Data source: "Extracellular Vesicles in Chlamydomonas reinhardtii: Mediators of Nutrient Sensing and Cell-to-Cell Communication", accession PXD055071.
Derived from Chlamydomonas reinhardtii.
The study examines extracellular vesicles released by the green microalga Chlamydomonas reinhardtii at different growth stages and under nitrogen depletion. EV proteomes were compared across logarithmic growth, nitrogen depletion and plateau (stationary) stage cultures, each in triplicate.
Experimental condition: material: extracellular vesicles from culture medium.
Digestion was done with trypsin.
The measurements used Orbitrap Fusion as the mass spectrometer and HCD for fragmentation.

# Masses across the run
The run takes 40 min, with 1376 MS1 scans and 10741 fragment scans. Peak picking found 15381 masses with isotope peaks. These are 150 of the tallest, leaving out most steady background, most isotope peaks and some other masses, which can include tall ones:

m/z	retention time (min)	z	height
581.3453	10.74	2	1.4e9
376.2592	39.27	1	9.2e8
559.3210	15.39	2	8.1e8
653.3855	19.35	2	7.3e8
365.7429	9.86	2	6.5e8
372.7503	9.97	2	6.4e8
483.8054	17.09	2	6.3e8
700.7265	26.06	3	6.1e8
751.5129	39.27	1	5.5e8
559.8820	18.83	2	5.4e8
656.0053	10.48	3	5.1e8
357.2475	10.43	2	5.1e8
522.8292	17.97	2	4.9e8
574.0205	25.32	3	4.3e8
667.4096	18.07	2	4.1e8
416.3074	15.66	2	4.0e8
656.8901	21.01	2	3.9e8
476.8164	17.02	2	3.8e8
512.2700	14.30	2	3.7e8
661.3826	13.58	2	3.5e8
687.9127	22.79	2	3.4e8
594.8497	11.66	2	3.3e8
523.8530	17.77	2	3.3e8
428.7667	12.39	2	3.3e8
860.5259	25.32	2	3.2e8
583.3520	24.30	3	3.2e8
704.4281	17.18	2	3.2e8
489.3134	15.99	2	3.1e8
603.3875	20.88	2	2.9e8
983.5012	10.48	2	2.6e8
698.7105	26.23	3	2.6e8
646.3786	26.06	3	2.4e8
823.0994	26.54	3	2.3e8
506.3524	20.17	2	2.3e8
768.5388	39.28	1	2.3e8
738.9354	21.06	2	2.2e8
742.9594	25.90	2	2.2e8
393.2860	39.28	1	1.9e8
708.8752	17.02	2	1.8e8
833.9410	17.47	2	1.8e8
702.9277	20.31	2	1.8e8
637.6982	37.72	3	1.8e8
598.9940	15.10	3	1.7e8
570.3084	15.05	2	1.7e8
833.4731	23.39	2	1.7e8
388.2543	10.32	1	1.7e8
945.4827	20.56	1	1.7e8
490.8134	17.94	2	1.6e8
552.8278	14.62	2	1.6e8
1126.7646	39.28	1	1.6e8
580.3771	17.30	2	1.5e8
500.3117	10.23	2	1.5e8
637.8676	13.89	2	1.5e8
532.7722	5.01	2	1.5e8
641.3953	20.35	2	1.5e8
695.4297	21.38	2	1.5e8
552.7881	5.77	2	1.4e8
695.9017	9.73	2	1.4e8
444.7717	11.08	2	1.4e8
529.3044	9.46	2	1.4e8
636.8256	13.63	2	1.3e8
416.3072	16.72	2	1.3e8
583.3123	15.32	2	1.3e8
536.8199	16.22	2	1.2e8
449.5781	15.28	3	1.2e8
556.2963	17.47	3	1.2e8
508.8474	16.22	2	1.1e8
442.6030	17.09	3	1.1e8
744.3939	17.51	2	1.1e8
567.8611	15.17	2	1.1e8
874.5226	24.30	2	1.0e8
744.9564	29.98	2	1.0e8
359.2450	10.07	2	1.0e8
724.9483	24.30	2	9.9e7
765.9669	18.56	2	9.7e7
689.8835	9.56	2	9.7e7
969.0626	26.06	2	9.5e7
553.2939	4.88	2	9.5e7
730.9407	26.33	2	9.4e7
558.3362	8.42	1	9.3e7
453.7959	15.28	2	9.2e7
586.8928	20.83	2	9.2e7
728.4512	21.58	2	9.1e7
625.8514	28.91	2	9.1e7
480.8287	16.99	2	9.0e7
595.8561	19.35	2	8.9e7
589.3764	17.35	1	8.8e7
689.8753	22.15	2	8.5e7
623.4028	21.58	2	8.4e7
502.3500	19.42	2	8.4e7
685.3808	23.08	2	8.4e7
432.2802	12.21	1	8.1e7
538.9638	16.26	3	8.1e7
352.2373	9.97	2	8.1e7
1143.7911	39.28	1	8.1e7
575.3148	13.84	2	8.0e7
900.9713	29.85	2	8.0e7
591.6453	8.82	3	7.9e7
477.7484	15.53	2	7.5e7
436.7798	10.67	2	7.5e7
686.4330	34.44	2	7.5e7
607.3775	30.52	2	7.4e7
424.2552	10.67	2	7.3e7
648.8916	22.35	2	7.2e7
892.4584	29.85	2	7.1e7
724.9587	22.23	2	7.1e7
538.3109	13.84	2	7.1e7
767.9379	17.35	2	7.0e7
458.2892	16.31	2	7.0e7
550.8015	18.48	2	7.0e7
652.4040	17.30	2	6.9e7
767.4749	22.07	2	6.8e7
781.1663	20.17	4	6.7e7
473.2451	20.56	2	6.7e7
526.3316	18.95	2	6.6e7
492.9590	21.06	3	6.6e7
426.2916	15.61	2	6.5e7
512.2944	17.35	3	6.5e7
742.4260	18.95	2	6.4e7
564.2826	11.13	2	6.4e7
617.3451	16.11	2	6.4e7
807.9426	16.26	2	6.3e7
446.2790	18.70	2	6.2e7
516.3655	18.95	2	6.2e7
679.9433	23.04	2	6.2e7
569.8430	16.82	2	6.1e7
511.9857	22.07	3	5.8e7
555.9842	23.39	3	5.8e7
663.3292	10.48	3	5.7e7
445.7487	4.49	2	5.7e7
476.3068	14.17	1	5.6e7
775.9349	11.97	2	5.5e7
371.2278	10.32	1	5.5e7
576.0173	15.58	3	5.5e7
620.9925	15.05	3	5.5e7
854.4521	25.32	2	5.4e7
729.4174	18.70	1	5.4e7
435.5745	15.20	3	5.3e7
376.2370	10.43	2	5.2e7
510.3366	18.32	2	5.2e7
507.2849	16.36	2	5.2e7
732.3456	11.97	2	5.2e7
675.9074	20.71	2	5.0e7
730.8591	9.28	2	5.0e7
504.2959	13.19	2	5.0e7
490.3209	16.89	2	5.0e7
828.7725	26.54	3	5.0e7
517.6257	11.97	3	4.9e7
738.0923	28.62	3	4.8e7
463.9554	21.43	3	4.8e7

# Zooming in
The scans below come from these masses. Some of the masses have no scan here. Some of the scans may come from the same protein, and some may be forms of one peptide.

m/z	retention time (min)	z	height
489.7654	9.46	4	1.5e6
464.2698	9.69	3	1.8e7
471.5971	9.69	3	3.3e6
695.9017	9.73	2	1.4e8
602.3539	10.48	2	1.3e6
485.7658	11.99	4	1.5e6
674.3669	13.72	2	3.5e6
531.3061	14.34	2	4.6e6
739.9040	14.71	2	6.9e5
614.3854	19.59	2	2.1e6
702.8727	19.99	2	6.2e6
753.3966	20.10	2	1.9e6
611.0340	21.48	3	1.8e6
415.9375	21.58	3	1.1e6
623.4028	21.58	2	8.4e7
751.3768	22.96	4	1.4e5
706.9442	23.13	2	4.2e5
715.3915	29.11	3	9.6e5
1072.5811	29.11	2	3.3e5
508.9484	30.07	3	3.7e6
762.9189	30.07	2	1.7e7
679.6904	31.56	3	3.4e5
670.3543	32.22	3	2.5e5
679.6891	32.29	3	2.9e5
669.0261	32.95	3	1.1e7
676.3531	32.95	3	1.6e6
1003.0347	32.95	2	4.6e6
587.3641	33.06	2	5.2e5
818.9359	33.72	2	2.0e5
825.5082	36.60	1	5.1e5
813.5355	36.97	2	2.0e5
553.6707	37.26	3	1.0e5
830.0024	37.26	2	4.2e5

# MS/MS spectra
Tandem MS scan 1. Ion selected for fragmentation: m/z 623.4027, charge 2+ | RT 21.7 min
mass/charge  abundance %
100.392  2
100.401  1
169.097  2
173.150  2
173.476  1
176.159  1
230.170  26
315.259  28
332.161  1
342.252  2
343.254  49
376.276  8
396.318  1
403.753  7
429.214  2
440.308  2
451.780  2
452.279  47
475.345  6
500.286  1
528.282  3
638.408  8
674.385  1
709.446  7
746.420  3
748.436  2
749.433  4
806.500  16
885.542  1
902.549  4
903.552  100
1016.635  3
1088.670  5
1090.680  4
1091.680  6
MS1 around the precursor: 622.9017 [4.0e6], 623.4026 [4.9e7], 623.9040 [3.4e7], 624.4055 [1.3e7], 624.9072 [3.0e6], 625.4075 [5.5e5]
Likeliest peptide: [TMT6plex]-IPPAYVK[TMT6plex], almost certain, 99%
Explained peaks:
376.276: y1
475.345: y2
638.408: y3
709.446: y4
806.500: y5
403.753: y5²⁺
903.552: y6
452.279: y6²⁺
343.254: b1
440.308: b2
315.259: a1
169.097: internal PA
332.161: internal PAY
429.214: internal PPAY
528.282: internal PPAYV
230.170: cleaved tag

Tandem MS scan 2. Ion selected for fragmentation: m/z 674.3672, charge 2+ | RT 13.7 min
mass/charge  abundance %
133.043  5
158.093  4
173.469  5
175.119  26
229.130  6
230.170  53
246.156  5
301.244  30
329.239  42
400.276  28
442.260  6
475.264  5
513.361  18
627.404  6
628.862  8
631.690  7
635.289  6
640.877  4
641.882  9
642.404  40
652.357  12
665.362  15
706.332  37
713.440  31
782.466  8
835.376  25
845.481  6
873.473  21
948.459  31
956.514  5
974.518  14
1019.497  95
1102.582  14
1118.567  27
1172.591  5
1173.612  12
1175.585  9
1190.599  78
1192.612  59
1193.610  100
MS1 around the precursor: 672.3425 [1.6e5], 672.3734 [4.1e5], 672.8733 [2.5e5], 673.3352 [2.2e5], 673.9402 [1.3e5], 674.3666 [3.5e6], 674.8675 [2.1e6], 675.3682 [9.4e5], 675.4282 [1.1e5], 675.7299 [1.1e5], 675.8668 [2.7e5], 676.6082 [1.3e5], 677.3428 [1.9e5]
Likeliest peptide: [TMT6plex]-VALEAC[Carbamidomethyl]TQAR, almost certain, 99%
Explained peaks:
175.119: y1
246.156: y2
475.264: y4
635.289: y5
706.332: y6
835.376: y7
948.459: y8
1019.497: y9
329.239: b1
400.276: b2
513.361: b3
642.404: b4
713.440: b5
873.473: b6
974.518: b7
1102.582: b8
1173.612: b9
158.093: y1-NH3
229.130: y2-NH3
956.514: b7-H2O
301.244: a1
845.481: a6
665.362: parent-H2O²⁺
133.043: imm C(cam)
230.170: cleaved tag

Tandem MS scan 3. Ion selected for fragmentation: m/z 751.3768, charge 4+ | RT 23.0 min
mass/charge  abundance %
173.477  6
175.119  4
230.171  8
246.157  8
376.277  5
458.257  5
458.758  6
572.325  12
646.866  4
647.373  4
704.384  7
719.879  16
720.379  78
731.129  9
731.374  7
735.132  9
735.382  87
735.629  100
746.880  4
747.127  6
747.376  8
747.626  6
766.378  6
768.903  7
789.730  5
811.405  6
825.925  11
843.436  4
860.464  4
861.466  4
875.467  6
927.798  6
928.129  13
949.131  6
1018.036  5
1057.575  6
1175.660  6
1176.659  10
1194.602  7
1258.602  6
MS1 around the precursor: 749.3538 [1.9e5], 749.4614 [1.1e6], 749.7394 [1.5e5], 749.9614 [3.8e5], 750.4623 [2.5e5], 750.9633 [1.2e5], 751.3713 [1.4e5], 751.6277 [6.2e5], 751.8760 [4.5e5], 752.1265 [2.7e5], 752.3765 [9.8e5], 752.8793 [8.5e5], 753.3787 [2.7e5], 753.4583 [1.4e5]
Likeliest peptide: [TMT6plex]-GGLDFTK[TMT6plex]DDENVNSQPFM[Oxidation]RW[Oxidation]R, less likely, 20%; or [TMT6plex]-GGLDFTK[TMT6plex]DDENVNSQP[Oxidation]FM[Oxidation]RWR, less likely, 10%; or [TMT6plex]-GGLDFTK[TMT6plex]DDENVNSQP[Oxidation]FMRW[Oxidation]R, less likely, 5%; or another sequence or form, more likely than not, 65%
The doubt is over which residue is modified.
Explained peaks for the first candidate:
175.119: y1
572.325: b4
646.866: b8²⁺
704.384: b9²⁺
768.903: b10²⁺
825.925: b11²⁺
875.467: b12²⁺
735.382: parent-CH4SO⁴⁺
746.880: parent-H2O⁴⁺
747.127: parent-NH3⁴⁺
230.171: cleaved tag
647.373: b8²⁺ 13C
735.629: parent-CH4SO⁴⁺ 13C
747.376: parent-NH3⁴⁺ 13C
747.626: parent-NH3⁴⁺ 13C2

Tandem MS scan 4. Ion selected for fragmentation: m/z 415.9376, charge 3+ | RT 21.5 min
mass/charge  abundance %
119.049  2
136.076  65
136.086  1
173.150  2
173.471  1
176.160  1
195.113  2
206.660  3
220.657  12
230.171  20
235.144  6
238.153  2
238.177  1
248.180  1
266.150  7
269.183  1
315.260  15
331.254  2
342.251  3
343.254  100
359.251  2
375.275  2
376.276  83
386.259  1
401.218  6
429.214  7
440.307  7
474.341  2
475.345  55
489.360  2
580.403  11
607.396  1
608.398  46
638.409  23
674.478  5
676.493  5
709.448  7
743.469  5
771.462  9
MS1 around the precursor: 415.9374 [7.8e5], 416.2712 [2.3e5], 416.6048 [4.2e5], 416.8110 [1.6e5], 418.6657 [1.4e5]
The same neutral mass as scan 1, at another charge and at about the same time. Recurring here: that scan's b1, b2, y1, y2, y3 and y4.
Likeliest peptide: [TMT6plex]-IPPAYVK[TMT6plex], almost certain, 99%
Explained peaks:
376.276: y1
475.345: y2
238.177: y2²⁺
638.409: y3
709.448: y4
343.254: b1
440.307: b2
608.398: b4
771.462: b5
359.251: y1-NH3
315.260: a1
580.403: a4
743.469: a5
195.113: internal PP
266.150: internal PPA
429.214: internal PPAY
136.076: imm Y
230.171: cleaved tag

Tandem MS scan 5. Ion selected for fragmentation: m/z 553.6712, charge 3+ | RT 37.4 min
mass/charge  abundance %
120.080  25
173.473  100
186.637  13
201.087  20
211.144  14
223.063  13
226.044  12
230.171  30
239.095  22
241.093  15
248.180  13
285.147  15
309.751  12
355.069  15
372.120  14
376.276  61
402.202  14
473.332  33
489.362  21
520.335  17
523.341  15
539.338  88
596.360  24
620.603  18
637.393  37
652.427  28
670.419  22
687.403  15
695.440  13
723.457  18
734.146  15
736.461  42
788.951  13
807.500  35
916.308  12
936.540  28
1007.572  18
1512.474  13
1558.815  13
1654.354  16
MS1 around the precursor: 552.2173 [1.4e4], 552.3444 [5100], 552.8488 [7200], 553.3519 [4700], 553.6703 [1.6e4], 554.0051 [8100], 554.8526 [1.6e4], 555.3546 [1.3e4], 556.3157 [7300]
Likeliest peptide: [TMT6plex]-FLFVAEAIYK[TMT6plex], almost certain, 99%
Explained peaks:
376.276: y1
539.338: y2
652.427: y3
723.457: y4
637.393: b3
736.461: b4
807.500: b5
936.540: b6
1007.572: b7
120.080: imm F
230.171: cleaved tag

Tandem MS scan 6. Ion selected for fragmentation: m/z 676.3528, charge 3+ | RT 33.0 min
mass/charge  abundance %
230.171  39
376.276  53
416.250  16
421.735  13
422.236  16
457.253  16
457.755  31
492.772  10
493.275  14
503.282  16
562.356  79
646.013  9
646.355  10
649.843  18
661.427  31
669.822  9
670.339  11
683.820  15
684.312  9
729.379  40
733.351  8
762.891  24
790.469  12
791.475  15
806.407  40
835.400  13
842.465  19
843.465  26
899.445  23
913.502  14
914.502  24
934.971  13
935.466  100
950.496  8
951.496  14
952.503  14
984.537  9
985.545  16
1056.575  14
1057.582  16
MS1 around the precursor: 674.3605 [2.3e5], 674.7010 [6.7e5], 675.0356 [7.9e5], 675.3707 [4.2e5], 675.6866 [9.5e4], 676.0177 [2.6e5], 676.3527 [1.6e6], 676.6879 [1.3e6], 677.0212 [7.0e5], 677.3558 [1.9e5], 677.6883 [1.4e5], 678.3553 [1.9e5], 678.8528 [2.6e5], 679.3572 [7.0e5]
Likeliest peptide: no peptide assigned

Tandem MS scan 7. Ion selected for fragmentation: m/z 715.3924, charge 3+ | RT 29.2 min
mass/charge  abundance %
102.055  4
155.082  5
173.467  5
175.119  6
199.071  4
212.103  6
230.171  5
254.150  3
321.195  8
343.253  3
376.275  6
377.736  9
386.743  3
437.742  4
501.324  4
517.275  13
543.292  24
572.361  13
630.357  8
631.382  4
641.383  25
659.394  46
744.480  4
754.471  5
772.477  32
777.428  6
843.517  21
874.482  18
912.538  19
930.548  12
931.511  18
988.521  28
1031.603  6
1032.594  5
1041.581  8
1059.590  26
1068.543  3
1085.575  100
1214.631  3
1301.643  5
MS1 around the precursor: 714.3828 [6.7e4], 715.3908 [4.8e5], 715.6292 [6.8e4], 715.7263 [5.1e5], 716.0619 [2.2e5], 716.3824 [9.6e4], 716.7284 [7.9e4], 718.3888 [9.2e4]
Likeliest peptide: [TMT6plex]-LGTASLASEPGGPFINVER, almost certain, 99%
Explained peaks:
175.119: y1
517.275: y4
630.357: y5
777.428: y6
874.482: y7
437.742: y7²⁺
988.521: y9
1085.575: y10
543.292: y10²⁺
1301.643: y12
343.253: b1
501.324: b3
572.361: b4
659.394: b5
772.477: b6
843.517: b7
930.548: b8
1059.590: b9
1068.543: y10-NH3
641.383: b5-H2O
754.471: b6-H2O
912.538: b8-H2O
1041.581: b9-H2O
744.480: a6
155.082: internal PG
212.103: internal PGG
102.055: imm E
230.171: cleaved tag

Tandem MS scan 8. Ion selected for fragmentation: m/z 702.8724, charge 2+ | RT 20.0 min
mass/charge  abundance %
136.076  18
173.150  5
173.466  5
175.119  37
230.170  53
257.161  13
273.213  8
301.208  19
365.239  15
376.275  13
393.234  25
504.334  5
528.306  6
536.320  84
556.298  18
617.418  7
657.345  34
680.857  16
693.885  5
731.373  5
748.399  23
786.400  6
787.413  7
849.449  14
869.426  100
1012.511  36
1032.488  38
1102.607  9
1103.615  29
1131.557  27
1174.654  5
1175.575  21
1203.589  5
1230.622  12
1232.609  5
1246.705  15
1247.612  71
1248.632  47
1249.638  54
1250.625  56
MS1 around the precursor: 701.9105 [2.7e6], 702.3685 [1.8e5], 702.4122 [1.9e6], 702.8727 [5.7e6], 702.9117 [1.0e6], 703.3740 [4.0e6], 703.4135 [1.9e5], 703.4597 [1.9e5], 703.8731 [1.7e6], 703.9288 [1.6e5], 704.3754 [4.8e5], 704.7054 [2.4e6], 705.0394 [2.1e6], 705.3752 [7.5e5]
Likeliest peptide: [TMT6plex]-YYTPDYVVR, almost certain, 99%
Explained peaks:
175.119: y1
536.320: y4
748.399: y6
849.449: y7
1012.511: y8
393.234: b1
556.298: b2
657.345: b3
869.426: b5
1032.488: b6
1131.557: b7
1230.622: b8
257.161: y2-NH3
731.373: y6-NH3
365.239: a1
528.306: a2
136.076: imm Y
230.170: cleaved tag

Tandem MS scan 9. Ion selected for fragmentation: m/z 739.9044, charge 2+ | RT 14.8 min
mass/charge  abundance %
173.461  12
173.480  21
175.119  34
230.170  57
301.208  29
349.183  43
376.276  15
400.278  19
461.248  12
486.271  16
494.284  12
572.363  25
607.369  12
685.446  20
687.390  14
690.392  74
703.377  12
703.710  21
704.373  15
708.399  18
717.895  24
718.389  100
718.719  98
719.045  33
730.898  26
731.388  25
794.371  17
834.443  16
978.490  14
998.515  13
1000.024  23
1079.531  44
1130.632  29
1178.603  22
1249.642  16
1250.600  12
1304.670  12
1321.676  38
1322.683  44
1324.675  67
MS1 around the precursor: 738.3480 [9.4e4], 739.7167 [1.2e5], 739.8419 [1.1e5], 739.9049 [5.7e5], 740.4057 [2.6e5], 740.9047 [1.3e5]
Likeliest peptide: [TMT6plex]-AVTAIASTADSSR, almost certain, 99%
Explained peaks:
175.119: y1
349.183: y3
794.371: y8
978.490: y10
1079.531: y11
1178.603: y12
301.208: b1
400.278: b2
572.363: b4
685.446: b5
1130.632: b10
730.898: parent-H2O²⁺
731.388: parent-NH3²⁺
230.170: cleaved tag

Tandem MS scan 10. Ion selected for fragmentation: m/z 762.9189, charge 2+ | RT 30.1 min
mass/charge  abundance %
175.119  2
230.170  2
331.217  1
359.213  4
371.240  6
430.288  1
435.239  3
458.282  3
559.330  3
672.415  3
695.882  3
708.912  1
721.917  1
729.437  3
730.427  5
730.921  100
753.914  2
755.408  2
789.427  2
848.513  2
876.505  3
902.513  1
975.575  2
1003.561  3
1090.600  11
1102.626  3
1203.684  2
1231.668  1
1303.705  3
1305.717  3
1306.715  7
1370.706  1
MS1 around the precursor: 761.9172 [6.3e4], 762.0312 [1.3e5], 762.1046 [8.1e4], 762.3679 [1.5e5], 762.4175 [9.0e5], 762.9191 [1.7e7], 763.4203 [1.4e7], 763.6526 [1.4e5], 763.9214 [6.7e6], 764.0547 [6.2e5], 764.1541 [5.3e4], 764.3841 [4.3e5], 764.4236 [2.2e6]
Likeliest peptide: [TMT6plex]-EVTLGFVDLM[Oxidation]R, almost certain, 99%
Explained peaks:
175.119: y1
435.239: y3
359.213: b1
458.282: b2
559.330: b3
672.415: b4
729.437: b5
876.505: b6
975.575: b7
1090.600: b8
1203.684: b9
371.240: y3-CH4SO
789.427: y7-CH4SO
902.513: y8-CH4SO
1003.561: y9-CH4SO
1102.626: y10-CH4SO
331.217: a1
430.288: a2
848.513: a6
730.921: parent-CH4SO²⁺
753.914: parent-H2O²⁺
230.170: cleaved tag

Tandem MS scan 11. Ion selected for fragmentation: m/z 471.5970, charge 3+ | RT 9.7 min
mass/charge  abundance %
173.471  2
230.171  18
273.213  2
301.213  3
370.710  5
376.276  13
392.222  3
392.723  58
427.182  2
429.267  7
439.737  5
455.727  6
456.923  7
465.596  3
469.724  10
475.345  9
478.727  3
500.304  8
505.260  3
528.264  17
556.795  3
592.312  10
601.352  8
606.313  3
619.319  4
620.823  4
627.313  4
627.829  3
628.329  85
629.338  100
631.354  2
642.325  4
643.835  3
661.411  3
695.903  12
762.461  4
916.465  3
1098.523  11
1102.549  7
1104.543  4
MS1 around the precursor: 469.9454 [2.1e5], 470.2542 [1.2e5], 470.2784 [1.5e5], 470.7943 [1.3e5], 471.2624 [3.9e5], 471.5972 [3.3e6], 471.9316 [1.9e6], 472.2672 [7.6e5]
Likeliest peptide: [TMT6plex]-AQAETGEVK[TMT6plex] + a sodium ion in place of a proton (+21.982 Da) (site open), highly likely, 90%
Explained peaks:
376.276: y1
475.345: y2
392.723: y5²⁺
556.795: y8²⁺
429.267: b2
500.304: b3
273.213: a1
465.596: parent-H2O³⁺
230.171: cleaved tag

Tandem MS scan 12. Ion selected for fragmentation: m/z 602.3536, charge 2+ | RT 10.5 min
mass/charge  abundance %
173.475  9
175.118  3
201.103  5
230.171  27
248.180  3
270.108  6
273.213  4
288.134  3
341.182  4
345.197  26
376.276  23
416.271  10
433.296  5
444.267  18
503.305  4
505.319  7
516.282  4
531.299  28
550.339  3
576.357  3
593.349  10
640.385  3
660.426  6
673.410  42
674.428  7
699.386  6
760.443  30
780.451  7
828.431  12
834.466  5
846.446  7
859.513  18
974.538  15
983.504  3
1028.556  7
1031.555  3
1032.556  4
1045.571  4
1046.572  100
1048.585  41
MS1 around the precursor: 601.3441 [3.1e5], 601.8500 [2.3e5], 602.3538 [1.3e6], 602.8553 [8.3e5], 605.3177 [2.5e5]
Likeliest peptide: [TMT6plex]-DVSPAEK[TMT6plex], almost certain, 99%
Explained peaks:
376.276: y1
505.319: y2
576.357: y3
673.410: y4
760.443: y5
859.513: y6
345.197: b1
444.267: b2
531.299: b3
699.386: b5
828.431: b6
416.271: a2
503.305: a3
593.349: parent-H2O²⁺
230.171: cleaved tag

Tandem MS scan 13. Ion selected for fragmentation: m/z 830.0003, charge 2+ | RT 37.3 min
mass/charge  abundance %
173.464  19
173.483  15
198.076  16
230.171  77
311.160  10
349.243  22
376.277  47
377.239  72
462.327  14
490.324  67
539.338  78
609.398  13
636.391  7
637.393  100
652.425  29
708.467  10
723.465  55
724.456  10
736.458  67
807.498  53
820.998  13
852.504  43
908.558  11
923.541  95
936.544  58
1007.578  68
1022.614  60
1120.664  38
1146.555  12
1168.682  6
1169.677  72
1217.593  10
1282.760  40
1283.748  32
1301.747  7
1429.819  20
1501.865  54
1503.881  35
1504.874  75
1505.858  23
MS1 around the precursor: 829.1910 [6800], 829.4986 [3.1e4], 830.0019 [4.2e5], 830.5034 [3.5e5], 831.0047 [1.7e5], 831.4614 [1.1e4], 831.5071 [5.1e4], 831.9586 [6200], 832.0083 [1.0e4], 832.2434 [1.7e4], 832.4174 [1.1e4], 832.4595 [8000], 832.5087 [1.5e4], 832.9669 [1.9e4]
Same neutral mass as scan 5, at another charge and at about the same time. Recurring here: scan 5's b4, b5, b6, b7, y1, y2, y3 and y4.
Likeliest peptide: [TMT6plex]-FLFVAEAIYK[TMT6plex], almost certain, 99%
Explained peaks:
376.277: y1
539.338: y2
652.425: y3
723.465: y4
852.504: y5
923.541: y6
1022.614: y7
1169.677: y8
1282.760: y9
377.239: b1
490.324: b2
637.393: b3
736.458: b4
807.498: b5
936.544: b6
1007.578: b7
1120.664: b8
349.243: a1
462.327: a2
609.398: a3
708.467: a4
820.998: parent-H2O²⁺
230.171: cleaved tag

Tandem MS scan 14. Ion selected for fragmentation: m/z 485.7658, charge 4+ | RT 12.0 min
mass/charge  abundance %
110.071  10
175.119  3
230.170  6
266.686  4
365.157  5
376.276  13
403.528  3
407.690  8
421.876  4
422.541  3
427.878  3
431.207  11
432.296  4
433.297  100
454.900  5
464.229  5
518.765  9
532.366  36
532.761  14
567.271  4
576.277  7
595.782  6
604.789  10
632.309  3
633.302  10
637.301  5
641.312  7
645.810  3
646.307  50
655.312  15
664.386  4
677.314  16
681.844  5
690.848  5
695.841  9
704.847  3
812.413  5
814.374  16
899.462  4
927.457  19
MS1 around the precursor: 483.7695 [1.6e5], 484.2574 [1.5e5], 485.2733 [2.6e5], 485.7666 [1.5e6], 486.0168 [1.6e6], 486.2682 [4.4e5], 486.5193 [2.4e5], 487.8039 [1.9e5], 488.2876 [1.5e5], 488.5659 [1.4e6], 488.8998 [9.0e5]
Likeliest peptide: [TMT6plex]-MSGGDHLHSGTVVGK[TMT6plex], almost certain, 99%
Explained peaks:
376.276: y1
433.297: y2
532.366: y3
266.686: y3²⁺
677.314: b5
814.374: b6
407.690: b6²⁺
927.457: b7
464.229: b7²⁺
532.761: b8²⁺
576.277: b9²⁺
604.789: b10²⁺
403.528: b10³⁺
655.312: b11²⁺
704.847: b12²⁺
567.271: b9-H2O²⁺
595.782: b10-H2O²⁺
646.307: b11-H2O²⁺
695.841: b12-H2O²⁺
899.462: a7
110.071: imm H
230.170: cleaved tag

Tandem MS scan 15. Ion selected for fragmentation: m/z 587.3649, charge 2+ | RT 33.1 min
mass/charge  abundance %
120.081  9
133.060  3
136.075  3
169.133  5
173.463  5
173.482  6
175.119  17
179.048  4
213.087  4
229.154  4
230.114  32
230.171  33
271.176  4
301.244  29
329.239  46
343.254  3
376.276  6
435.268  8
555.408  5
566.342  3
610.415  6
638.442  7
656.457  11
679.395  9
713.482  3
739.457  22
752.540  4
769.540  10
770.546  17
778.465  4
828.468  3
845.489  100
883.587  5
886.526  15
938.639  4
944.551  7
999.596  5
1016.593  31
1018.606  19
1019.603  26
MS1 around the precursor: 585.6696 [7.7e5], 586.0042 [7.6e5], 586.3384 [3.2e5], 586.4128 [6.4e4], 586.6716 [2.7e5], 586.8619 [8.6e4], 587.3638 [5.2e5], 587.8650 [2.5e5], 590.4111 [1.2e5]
Likeliest peptide: [TMT6plex]-VPLAEFLR, almost certain, 98%
Explained peaks:
175.119: y1
435.268: y3
845.489: y7
329.239: b1
610.415: b4
739.457: b5
886.526: b6
271.176: y2-NH3
828.468: y7-NH3
301.244: a1
120.081: imm F
230.171: cleaved tag

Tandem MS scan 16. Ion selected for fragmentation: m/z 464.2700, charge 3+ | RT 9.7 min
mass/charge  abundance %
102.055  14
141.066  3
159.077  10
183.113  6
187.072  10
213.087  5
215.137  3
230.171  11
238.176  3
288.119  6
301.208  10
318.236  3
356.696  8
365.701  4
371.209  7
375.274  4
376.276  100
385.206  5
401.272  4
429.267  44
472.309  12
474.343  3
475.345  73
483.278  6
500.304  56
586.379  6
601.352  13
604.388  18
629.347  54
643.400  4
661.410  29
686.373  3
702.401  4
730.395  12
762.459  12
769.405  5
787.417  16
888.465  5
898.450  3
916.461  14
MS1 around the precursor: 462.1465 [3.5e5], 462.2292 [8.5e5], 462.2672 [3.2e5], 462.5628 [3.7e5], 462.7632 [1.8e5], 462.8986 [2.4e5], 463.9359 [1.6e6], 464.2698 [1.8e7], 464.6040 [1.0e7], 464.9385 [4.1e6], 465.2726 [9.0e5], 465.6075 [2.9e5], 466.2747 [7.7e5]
Against scan 11, the neutral mass is about 21.98 Da lighter. Shared peaks include that scan's b2, b3, y1 and y2.
Likeliest peptide: [TMT6plex]-AQAETGEVK[TMT6plex], almost certain, 99%
Explained peaks:
376.276: y1
475.345: y2
238.176: y2²⁺
604.388: y3
661.410: y4
762.459: y5
301.208: b1
429.267: b2
500.304: b3
629.347: b4
730.395: b5
787.417: b6
916.461: b7
586.379: y3-H2O
643.400: y4-H2O
483.278: b3-NH3
769.405: b6-H2O
898.450: b7-H2O
401.272: a2
472.309: a3
601.352: a4
702.401: a5
888.465: a7
141.066: internal TG-H2O
159.077: internal TG
187.072: internal GE
288.119: internal ETG
102.055: imm E
230.171: cleaved tag

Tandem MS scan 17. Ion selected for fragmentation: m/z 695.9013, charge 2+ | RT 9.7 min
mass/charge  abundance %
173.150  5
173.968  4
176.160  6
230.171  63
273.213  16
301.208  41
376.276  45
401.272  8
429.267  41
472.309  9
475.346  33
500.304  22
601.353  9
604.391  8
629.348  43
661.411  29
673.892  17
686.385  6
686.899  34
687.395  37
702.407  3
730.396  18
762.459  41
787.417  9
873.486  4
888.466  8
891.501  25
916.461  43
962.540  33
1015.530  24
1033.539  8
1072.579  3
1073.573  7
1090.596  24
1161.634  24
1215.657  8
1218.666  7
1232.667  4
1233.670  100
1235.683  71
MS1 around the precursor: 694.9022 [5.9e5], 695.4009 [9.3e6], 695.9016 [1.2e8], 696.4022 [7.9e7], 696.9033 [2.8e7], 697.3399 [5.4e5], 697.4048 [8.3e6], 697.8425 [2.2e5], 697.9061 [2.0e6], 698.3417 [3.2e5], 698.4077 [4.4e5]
Same neutral mass as scan 16, at another charge and at about the same time. The peaks in common include that scan's b5, b6, b7, y1, y2, y3, y4 and y5.
Likeliest peptide: [TMT6plex]-AQAETGEVK[TMT6plex], almost certain, 99%
Explained peaks:
376.276: y1
475.346: y2
604.391: y3
661.411: y4
762.459: y5
891.501: y6
962.540: y7
1090.596: y8
301.208: b1
429.267: b2
500.304: b3
629.348: b4
730.396: b5
787.417: b6
916.461: b7
1015.530: b8
873.486: y6-H2O
1072.579: y8-H2O
1073.573: y8-NH3
273.213: a1
401.272: a2
472.309: a3
601.353: a4
888.466: a7
686.899: parent-H2O²⁺
687.395: parent-NH3²⁺
230.171: cleaved tag

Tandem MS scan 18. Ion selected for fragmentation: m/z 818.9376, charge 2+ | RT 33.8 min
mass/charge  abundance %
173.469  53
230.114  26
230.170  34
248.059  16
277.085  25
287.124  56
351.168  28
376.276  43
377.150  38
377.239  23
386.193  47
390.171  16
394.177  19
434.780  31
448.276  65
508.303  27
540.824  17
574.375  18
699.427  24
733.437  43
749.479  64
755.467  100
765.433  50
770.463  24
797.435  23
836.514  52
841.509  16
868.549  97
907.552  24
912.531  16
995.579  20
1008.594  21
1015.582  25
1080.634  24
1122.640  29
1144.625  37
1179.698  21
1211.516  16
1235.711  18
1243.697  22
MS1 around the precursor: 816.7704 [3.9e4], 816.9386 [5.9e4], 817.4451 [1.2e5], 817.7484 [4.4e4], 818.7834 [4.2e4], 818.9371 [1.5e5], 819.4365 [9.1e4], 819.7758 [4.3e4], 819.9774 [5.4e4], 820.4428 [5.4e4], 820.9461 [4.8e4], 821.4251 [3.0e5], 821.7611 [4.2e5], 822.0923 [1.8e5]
Likeliest peptide: unknown

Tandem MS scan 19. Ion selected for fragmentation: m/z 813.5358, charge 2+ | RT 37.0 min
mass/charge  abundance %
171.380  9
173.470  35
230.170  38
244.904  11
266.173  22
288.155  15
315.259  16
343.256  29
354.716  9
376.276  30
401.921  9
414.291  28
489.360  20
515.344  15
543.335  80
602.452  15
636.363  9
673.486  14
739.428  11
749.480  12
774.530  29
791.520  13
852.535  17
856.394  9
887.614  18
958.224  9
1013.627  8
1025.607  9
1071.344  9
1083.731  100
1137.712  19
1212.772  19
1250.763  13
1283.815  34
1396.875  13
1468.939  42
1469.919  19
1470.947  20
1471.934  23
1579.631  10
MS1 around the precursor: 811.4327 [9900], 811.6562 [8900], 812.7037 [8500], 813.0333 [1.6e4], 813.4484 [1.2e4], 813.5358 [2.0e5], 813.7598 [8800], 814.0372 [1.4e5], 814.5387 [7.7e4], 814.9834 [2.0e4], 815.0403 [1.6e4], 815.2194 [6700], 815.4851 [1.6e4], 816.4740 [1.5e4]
Likeliest peptide: [TMT6plex]-LAEPVLTALLK[TMT6plex], almost certain, 99%
Explained peaks:
376.276: y1
489.360: y2
602.452: y3
673.486: y4
774.530: y5
887.614: y6
1083.731: y8
1212.772: y9
1283.815: y10
343.256: b1
414.291: b2
543.335: b3
852.535: b6
1137.712: b9
315.259: a1
515.344: a3
230.170: cleaved tag

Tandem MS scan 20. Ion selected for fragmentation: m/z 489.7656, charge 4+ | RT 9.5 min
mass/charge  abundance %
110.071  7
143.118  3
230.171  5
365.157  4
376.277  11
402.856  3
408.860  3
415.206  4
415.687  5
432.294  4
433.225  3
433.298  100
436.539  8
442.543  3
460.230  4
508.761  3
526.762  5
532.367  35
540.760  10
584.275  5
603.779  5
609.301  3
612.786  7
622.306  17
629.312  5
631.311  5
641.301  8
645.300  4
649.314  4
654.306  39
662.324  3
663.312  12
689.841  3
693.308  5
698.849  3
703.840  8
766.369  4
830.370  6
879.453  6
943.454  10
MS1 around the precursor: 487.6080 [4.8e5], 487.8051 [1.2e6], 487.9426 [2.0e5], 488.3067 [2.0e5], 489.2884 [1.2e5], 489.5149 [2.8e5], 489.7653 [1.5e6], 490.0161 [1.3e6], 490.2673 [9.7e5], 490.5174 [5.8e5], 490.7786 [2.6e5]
Compared with scan 14, this peptide measures about 16.00 Da heavier. Recurring here: scan 14's y1, y2 and y3. Moved by the same mass, divided by the ion's charge: scan 14's b5 to 693.308, b6 to 830.370, b6²⁺ to 415.687, b7 to 943.454, b8²⁺ to 540.760.
Likeliest peptide: [TMT6plex]-M[Oxidation]SGGDHLHSGTVVGK[TMT6plex], almost certain, 99%
Explained peaks:
376.277: y1
433.298: y2
532.367: y3
693.308: b5
830.370: b6
415.687: b6²⁺
943.454: b7
540.760: b8²⁺
584.275: b9²⁺
612.786: b10²⁺
408.860: b10³⁺
663.312: b11²⁺
442.543: b11³⁺
629.312: b5-CH4SO
766.369: b6-CH4SO
879.453: b7-CH4SO
603.779: b10-H2O²⁺
654.306: b11-H2O²⁺
703.840: b12-H2O²⁺
110.071: imm H
230.171: cleaved tag

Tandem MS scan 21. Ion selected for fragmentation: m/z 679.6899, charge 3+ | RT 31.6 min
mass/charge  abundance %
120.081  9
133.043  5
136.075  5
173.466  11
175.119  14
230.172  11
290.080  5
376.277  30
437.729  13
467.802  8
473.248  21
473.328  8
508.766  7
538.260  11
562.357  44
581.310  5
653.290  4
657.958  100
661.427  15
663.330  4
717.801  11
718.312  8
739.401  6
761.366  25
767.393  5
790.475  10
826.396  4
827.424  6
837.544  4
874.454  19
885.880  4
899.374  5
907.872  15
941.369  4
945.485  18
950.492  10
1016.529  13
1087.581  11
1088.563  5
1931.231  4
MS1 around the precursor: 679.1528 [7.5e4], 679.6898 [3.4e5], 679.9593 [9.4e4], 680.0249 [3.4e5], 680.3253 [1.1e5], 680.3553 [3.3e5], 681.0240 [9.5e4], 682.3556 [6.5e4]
Likeliest peptide: [TMT6plex]-W[Dioxidation]SPELAAAC[Carbamidomethyl]EVWK[TMT6plex], highly likely, 85%; or another sequence or form, less likely, 15%
Explained peaks:
376.277: y1
562.357: y2
661.427: y3
790.475: y4
950.492: y5
761.366: b4
874.454: b5
945.485: b6
1016.529: b7
1087.581: b8
133.043: imm C(cam)
230.172: cleaved tag

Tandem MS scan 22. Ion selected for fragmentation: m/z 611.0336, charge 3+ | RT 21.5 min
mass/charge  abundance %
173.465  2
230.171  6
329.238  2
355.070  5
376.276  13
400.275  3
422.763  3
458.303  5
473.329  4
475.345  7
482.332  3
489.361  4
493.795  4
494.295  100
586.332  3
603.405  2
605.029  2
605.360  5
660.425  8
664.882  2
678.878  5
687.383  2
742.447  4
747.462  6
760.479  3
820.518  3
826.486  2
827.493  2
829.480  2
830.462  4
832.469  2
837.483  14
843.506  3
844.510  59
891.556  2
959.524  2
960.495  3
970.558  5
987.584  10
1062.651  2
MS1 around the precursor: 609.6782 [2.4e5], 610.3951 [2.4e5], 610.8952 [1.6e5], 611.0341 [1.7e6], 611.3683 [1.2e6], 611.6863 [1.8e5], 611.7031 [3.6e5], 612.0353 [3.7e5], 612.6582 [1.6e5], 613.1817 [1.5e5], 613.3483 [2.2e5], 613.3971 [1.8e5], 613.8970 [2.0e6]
Likeliest peptide: [TMT6plex]-LRPYLDPSGQVK[TMT6plex], almost certain, 99%
Explained peaks:
376.276: y1
475.345: y2
603.405: y3
660.425: y4
747.462: y5
844.510: y6
422.763: y6²⁺
987.584: b6
494.295: b6²⁺
678.878: b10²⁺
482.332: b2-NH3
742.447: b4-NH3
970.558: b6-NH3
605.029: parent-H2O³⁺
605.360: parent-NH3³⁺
230.171: cleaved tag

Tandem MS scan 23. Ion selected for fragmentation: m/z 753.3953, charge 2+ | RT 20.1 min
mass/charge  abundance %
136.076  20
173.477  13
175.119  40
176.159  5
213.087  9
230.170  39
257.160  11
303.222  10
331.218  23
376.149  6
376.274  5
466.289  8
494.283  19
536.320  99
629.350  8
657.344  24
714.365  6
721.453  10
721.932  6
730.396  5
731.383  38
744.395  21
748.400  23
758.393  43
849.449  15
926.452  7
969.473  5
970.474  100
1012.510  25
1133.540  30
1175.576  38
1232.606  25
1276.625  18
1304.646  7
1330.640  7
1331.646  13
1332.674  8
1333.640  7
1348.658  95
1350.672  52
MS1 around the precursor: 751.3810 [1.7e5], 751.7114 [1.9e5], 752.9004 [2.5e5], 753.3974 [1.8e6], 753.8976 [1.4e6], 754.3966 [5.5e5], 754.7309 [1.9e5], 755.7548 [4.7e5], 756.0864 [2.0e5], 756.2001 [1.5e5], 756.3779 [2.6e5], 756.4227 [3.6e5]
Compared with scan 8, the neutral mass is about 101.05 Da heavier. The peaks in common include scan 8's y1, y4, y6, y7 and y8. Moved by the same mass: that scan's b1 to 494.283 (b2 here), b2 to 657.344 (b3 here), b3 to 758.393 (b4 here), b5 to 970.474 (b6 here), b6 to 1133.540 (b7 here).
Likeliest peptide: [TMT6plex]-TYYTPDYVVR, almost certain, 99%
Explained peaks:
175.119: y1
536.320: y4
748.400: y6
849.449: y7
1012.510: y8
1175.576: y9
331.218: b1
494.283: b2
657.344: b3
758.393: b4
970.474: b6
1133.540: b7
1232.606: b8
257.160: y2-NH3
730.396: y6-H2O
303.222: a1
466.289: a2
629.350: a3
744.395: parent-H2O²⁺
213.087: internal PD
376.149: internal PDY
136.076: imm Y
230.170: cleaved tag

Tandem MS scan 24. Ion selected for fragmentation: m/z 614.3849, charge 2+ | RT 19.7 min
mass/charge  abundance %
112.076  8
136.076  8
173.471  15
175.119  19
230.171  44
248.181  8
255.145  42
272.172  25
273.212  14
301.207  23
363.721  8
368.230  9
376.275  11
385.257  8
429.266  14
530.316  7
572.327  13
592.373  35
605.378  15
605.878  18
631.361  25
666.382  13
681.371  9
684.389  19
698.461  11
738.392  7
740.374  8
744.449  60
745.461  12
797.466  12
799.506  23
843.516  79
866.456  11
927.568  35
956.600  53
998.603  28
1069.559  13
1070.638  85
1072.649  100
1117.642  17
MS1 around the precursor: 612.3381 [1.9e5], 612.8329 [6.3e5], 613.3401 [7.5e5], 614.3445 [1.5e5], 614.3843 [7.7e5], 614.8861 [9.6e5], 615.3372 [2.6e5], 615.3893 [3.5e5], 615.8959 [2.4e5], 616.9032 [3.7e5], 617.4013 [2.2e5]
Likeliest peptide: [TMT6plex]-AQTTLVLPR, almost certain, 99%
Explained peaks:
175.119: y1
272.172: y2
385.257: y3
698.461: y6
799.506: y7
927.568: y8
301.207: b1
429.266: b2
530.316: b3
631.361: b4
744.449: b5
843.516: b6
956.600: b7
255.145: y2-NH3
368.230: y3-NH3
273.212: a1
605.378: parent-H2O²⁺
605.878: parent-NH3²⁺
230.171: cleaved tag

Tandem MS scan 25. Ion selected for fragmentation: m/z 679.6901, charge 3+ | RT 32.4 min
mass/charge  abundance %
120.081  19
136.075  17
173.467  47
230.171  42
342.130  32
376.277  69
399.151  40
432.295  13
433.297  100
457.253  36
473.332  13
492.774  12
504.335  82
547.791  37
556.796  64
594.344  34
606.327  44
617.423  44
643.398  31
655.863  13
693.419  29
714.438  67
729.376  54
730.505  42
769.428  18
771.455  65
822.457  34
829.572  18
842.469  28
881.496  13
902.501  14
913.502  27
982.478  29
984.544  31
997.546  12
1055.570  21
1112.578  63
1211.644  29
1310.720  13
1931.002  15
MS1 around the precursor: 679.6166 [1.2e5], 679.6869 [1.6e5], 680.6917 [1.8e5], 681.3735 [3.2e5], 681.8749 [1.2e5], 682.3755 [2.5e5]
Likeliest peptide: [TMT6plex]-WSPELAAAC[Carbamidomethyl]EVW[Dioxidation]K[TMT6plex], highly likely, 90%
Explained peaks:
376.277: y1
594.344: y2
693.419: y3
822.457: y4
982.478: y5
729.376: b4
842.469: b5
913.502: b6
984.544: b7
1055.570: b8
230.171: cleaved tag

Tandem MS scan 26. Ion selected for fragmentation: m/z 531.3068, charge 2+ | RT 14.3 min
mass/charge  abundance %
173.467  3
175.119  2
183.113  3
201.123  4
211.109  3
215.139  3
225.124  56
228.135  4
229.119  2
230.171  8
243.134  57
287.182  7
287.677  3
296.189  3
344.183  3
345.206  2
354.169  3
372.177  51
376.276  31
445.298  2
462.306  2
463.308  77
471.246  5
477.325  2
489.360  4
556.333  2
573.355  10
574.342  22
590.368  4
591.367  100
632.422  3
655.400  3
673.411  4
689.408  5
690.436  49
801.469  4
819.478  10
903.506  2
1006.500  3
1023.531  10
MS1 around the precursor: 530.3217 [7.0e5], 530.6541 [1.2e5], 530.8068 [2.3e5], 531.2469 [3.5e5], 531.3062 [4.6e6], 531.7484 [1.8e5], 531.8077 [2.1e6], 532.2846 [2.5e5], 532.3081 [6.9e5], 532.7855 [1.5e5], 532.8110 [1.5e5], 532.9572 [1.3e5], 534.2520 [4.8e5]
Likeliest peptide: [Acetyl]-SLEVQSK[TMT6plex], almost certain, 99%
Explained peaks:
376.276: y1
463.308: y2
591.367: y3
690.436: y4
819.478: y5
243.134: b2
372.177: b3
471.246: b4
445.298: y2-H2O
573.355: y3-H2O
574.342: y3-NH3
673.411: y4-NH3
801.469: y5-H2O
225.124: b2-H2O
354.169: b3-H2O
215.139: a2
344.183: a3
201.123: internal EV-CO
211.109: internal EV-H2O
228.135: internal VQ
229.119: internal EV
230.171: cleaved tag

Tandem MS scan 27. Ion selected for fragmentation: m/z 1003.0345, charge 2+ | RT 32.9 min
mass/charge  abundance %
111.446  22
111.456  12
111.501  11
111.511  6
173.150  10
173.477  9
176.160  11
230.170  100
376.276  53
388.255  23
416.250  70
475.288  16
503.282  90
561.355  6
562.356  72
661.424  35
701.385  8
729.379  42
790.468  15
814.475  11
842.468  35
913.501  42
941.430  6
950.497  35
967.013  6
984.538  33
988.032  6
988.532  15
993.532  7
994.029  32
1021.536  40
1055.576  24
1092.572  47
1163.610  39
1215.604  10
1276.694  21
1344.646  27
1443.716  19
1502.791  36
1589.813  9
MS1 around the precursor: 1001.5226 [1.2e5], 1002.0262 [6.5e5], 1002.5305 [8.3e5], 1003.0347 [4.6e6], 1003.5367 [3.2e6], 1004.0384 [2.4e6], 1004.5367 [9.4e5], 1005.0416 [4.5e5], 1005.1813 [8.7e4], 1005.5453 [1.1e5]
Relative to scan 21, this peptide measures about 31.99 Da lighter. Recurring here: that scan's y1, y2, y3, y4 and y5. Shifted by that mass: scan 21's b4 to 729.379, b5 to 842.468, b6 to 913.501, b7 to 984.538, b8 to 1055.576.
Likeliest peptide: [TMT6plex]-WSPELAAAC[Carbamidomethyl]EVWK[TMT6plex], almost certain, 99%
Explained peaks:
376.276: y1
562.356: y2
661.424: y3
790.468: y4
950.497: y5
1021.536: y6
1092.572: y7
1163.610: y8
1276.694: y9
1502.791: y11
1589.813: y12
416.250: b1
503.282: b2
729.379: b4
842.468: b5
913.501: b6
984.538: b7
1055.576: b8
1215.604: b9
1344.646: b10
1443.716: b11
388.255: a1
475.288: a2
701.385: a4
994.029: parent-H2O²⁺
230.170: cleaved tag

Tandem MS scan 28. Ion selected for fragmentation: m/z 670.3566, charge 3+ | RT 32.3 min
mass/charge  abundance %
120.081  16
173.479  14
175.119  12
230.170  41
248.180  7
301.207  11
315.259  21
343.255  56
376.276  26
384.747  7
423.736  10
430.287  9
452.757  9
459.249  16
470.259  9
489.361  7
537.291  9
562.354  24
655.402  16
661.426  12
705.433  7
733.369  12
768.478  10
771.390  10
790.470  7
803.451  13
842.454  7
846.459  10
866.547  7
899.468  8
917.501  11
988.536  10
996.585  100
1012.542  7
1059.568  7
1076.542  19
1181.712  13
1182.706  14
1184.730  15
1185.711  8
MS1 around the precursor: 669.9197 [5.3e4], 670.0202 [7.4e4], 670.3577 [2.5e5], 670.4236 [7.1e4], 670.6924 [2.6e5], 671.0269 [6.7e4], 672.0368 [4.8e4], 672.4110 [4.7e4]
Relative to scan 27, the neutral mass is about 3.99 Da heavier. The peaks in common include that scan's y1, y2, y3 and y4. Shifted by that mass: scan 27's b4 to 733.369, b5 to 846.459, b6 to 917.501, b7 to 988.536, b8 to 1059.568.
Likeliest peptide: [TMT6plex]-W[Trp->Kynurenin]SPELAAAC[Carbamidomethyl]EVWK[TMT6plex], highly likely, 85%; or another sequence or form, less likely, 15%
Explained peaks:
376.276: y1
562.354: y2
661.426: y3
790.470: y4
733.369: b4
846.459: b5
917.501: b6
988.536: b7
1059.568: b8
899.468: b6-H2O
230.170: cleaved tag

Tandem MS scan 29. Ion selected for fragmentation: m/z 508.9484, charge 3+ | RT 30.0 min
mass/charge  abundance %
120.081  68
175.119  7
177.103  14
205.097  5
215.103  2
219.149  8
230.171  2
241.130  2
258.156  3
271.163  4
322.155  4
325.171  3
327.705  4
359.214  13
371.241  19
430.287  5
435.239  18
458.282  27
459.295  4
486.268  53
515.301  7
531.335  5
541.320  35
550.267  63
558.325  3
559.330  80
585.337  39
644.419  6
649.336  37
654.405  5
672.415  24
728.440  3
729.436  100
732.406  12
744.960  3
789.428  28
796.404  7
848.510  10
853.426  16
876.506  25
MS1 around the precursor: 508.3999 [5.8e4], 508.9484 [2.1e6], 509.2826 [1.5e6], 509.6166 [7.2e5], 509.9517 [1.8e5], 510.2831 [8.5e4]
Same neutral mass as scan 10, at another charge and at about the same time. Shared peaks include scan 10's b1, b2, b3, b4, b5, b6, y1 and y3.
Likeliest peptide: [TMT6plex]-EVTLGFVDLM[Oxidation]R, almost certain, 99%
Explained peaks:
175.119: y1
322.155: y2
435.239: y3
550.267: y4
649.336: y5
325.171: y5²⁺
796.404: y6
853.426: y7
359.214: b1
458.282: b2
559.330: b3
672.415: b4
729.436: b5
876.506: b6
258.156: y2-CH4SO
371.241: y3-CH4SO
486.268: y4-CH4SO
585.337: y5-CH4SO
732.406: y6-CH4SO
789.428: y7-CH4SO
541.320: b3-H2O
654.405: b4-H2O
430.287: a2
531.335: a3
644.419: a4
848.510: a6
177.103: internal GF-CO
205.097: internal GF
215.103: internal VD
120.081: imm F
230.171: cleaved tag

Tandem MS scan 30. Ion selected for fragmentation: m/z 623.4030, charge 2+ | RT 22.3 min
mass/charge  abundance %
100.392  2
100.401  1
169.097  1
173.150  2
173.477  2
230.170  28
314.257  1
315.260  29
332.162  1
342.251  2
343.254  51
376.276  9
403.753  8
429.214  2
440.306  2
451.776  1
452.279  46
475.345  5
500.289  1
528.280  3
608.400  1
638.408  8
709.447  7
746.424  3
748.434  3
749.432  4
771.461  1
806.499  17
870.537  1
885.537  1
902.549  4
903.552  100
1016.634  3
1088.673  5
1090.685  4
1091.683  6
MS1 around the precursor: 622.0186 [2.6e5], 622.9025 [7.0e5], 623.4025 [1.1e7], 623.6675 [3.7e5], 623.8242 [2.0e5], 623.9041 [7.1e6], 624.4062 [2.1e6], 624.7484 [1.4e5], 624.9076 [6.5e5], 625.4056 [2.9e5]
The same neutral mass as scan 4, at another charge. Recurring here: that scan's b1, b2, b4, b5, y1, y2, y3 and y4.
Likeliest peptide: [TMT6plex]-IPPAYVK[TMT6plex], almost certain, 99%
Explained peaks:
376.276: y1
475.345: y2
638.408: y3
709.447: y4
806.499: y5
403.753: y5²⁺
903.552: y6
452.279: y6²⁺
343.254: b1
440.306: b2
608.400: b4
771.461: b5
870.537: b6
315.260: a1
169.097: internal PA
332.162: internal PAY
429.214: internal PPAY
528.280: internal PPAYV
230.170: cleaved tag

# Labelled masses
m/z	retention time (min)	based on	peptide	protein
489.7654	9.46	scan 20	[TMT6plex]-M[Oxidation]SGGDHLHSGTVVGK[TMT6plex]	rbcL
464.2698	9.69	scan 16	[TMT6plex]-AQAETGEVK[TMT6plex]	rbcL
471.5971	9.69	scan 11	[TMT6plex]-AQAETGEVK[TMT6plex] with a sodium ion in place of a proton (+21.982 Da); the site is not settled	rbcL
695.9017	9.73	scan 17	[TMT6plex]-AQAETGEVK[TMT6plex]	rbcL
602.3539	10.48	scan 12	[TMT6plex]-DVSPAEK[TMT6plex]	Serine/threonine protein phosphatase 2A regulatory subunit (A8HS05)
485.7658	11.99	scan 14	[TMT6plex]-MSGGDHLHSGTVVGK[TMT6plex]	rbcL
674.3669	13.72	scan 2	[TMT6plex]-VALEAC[Carbamidomethyl]TQAR	rbcL
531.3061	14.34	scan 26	[Acetyl]-SLEVQSK[TMT6plex]	Putative aquaporin (Q5VLJ9)
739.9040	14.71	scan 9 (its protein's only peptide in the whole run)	[TMT6plex]-AVTAIASTADSSR	CFAP52 (rests on one peptide)
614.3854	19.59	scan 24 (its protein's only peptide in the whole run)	[TMT6plex]-AQTTLVLPR	F5/8 type C domain-containing protein (A0A2K3D7I5) (rests on one peptide)
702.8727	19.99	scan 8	[TMT6plex]-YYTPDYVVR	rbcL
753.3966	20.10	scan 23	[TMT6plex]-TYYTPDYVVR	rbcL
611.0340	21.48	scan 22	[TMT6plex]-LRPYLDPSGQVK[TMT6plex]	Putative aquaporin (Q5VLJ9)
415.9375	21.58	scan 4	[TMT6plex]-IPPAYVK[TMT6plex]	rbcL
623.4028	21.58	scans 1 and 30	[TMT6plex]-IPPAYVK[TMT6plex]	rbcL
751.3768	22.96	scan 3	[TMT6plex]-GGLDFTK[TMT6plex]DDENVNSQPFM[Oxidation]RW[Oxidation]R (only a guess)	rbcL, if the peptide is right
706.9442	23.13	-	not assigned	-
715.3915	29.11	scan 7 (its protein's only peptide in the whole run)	[TMT6plex]-LGTASLASEPGGPFINVER	Uncharacterized protein (A0A2K3CTW3) (rests on one peptide)
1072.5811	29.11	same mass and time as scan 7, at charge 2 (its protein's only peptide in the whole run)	[TMT6plex]-LGTASLASEPGGPFINVER	Uncharacterized protein (A0A2K3CTW3) (rests on one peptide)
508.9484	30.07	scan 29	[TMT6plex]-EVTLGFVDLM[Oxidation]R	rbcL
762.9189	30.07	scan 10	[TMT6plex]-EVTLGFVDLM[Oxidation]R	rbcL
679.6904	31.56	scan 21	[TMT6plex]-W[Dioxidation]SPELAAAC[Carbamidomethyl]EVWK[TMT6plex]	rbcL
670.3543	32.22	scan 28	[TMT6plex]-W[Trp->Kynurenin]SPELAAAC[Carbamidomethyl]EVWK[TMT6plex]	rbcL
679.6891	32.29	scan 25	[TMT6plex]-WSPELAAAC[Carbamidomethyl]EVW[Dioxidation]K[TMT6plex]	rbcL
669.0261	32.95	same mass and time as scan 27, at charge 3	[TMT6plex]-WSPELAAAC[Carbamidomethyl]EVWK[TMT6plex]	rbcL
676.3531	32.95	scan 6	not assigned	-
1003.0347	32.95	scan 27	[TMT6plex]-WSPELAAAC[Carbamidomethyl]EVWK[TMT6plex]	rbcL
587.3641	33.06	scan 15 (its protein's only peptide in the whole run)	[TMT6plex]-VPLAEFLR	IC97/Casc1 N-terminal domain-containing protein (A0A2K3CYR5) (rests on one peptide)
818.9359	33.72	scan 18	not assigned	-
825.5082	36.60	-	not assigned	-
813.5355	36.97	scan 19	[TMT6plex]-LAEPVLTALLK[TMT6plex]	Serine/threonine protein phosphatase 2A regulatory subunit (A8HS05)
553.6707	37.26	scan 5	[TMT6plex]-FLFVAEAIYK[TMT6plex]	rbcL
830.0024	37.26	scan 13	[TMT6plex]-FLFVAEAIYK[TMT6plex]	rbcL

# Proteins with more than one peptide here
- Scans 1, 2, 4, 5, 8, 10, 11, 13, 14, 16, 17, 20, 21, 23, 25, 27, 28, 29 and 30: 9 peptides of Ribulose bisphosphate carboxylase large chain (rbcL, P00877). These scans cover residues 23-32, 140-146, 218-236, 320-334, 340-350, 422-431 and 451-463 of its 475 residues. Scan 3 may belong here too.
- Scans 12 and 19: 2 peptides of Serine/threonine protein phosphatase 2A regulatory subunit (CHLRE_13g567800v5, A8HS05). These scans cover residues 75-81 and 325-335 of its 502 residues.
- Scans 22 and 26: 2 peptides of Putative aquaporin (CHLRE_12g549300v5, Q5VLJ9). These scans cover residues 2-8 and 63-74 of its 300 residues.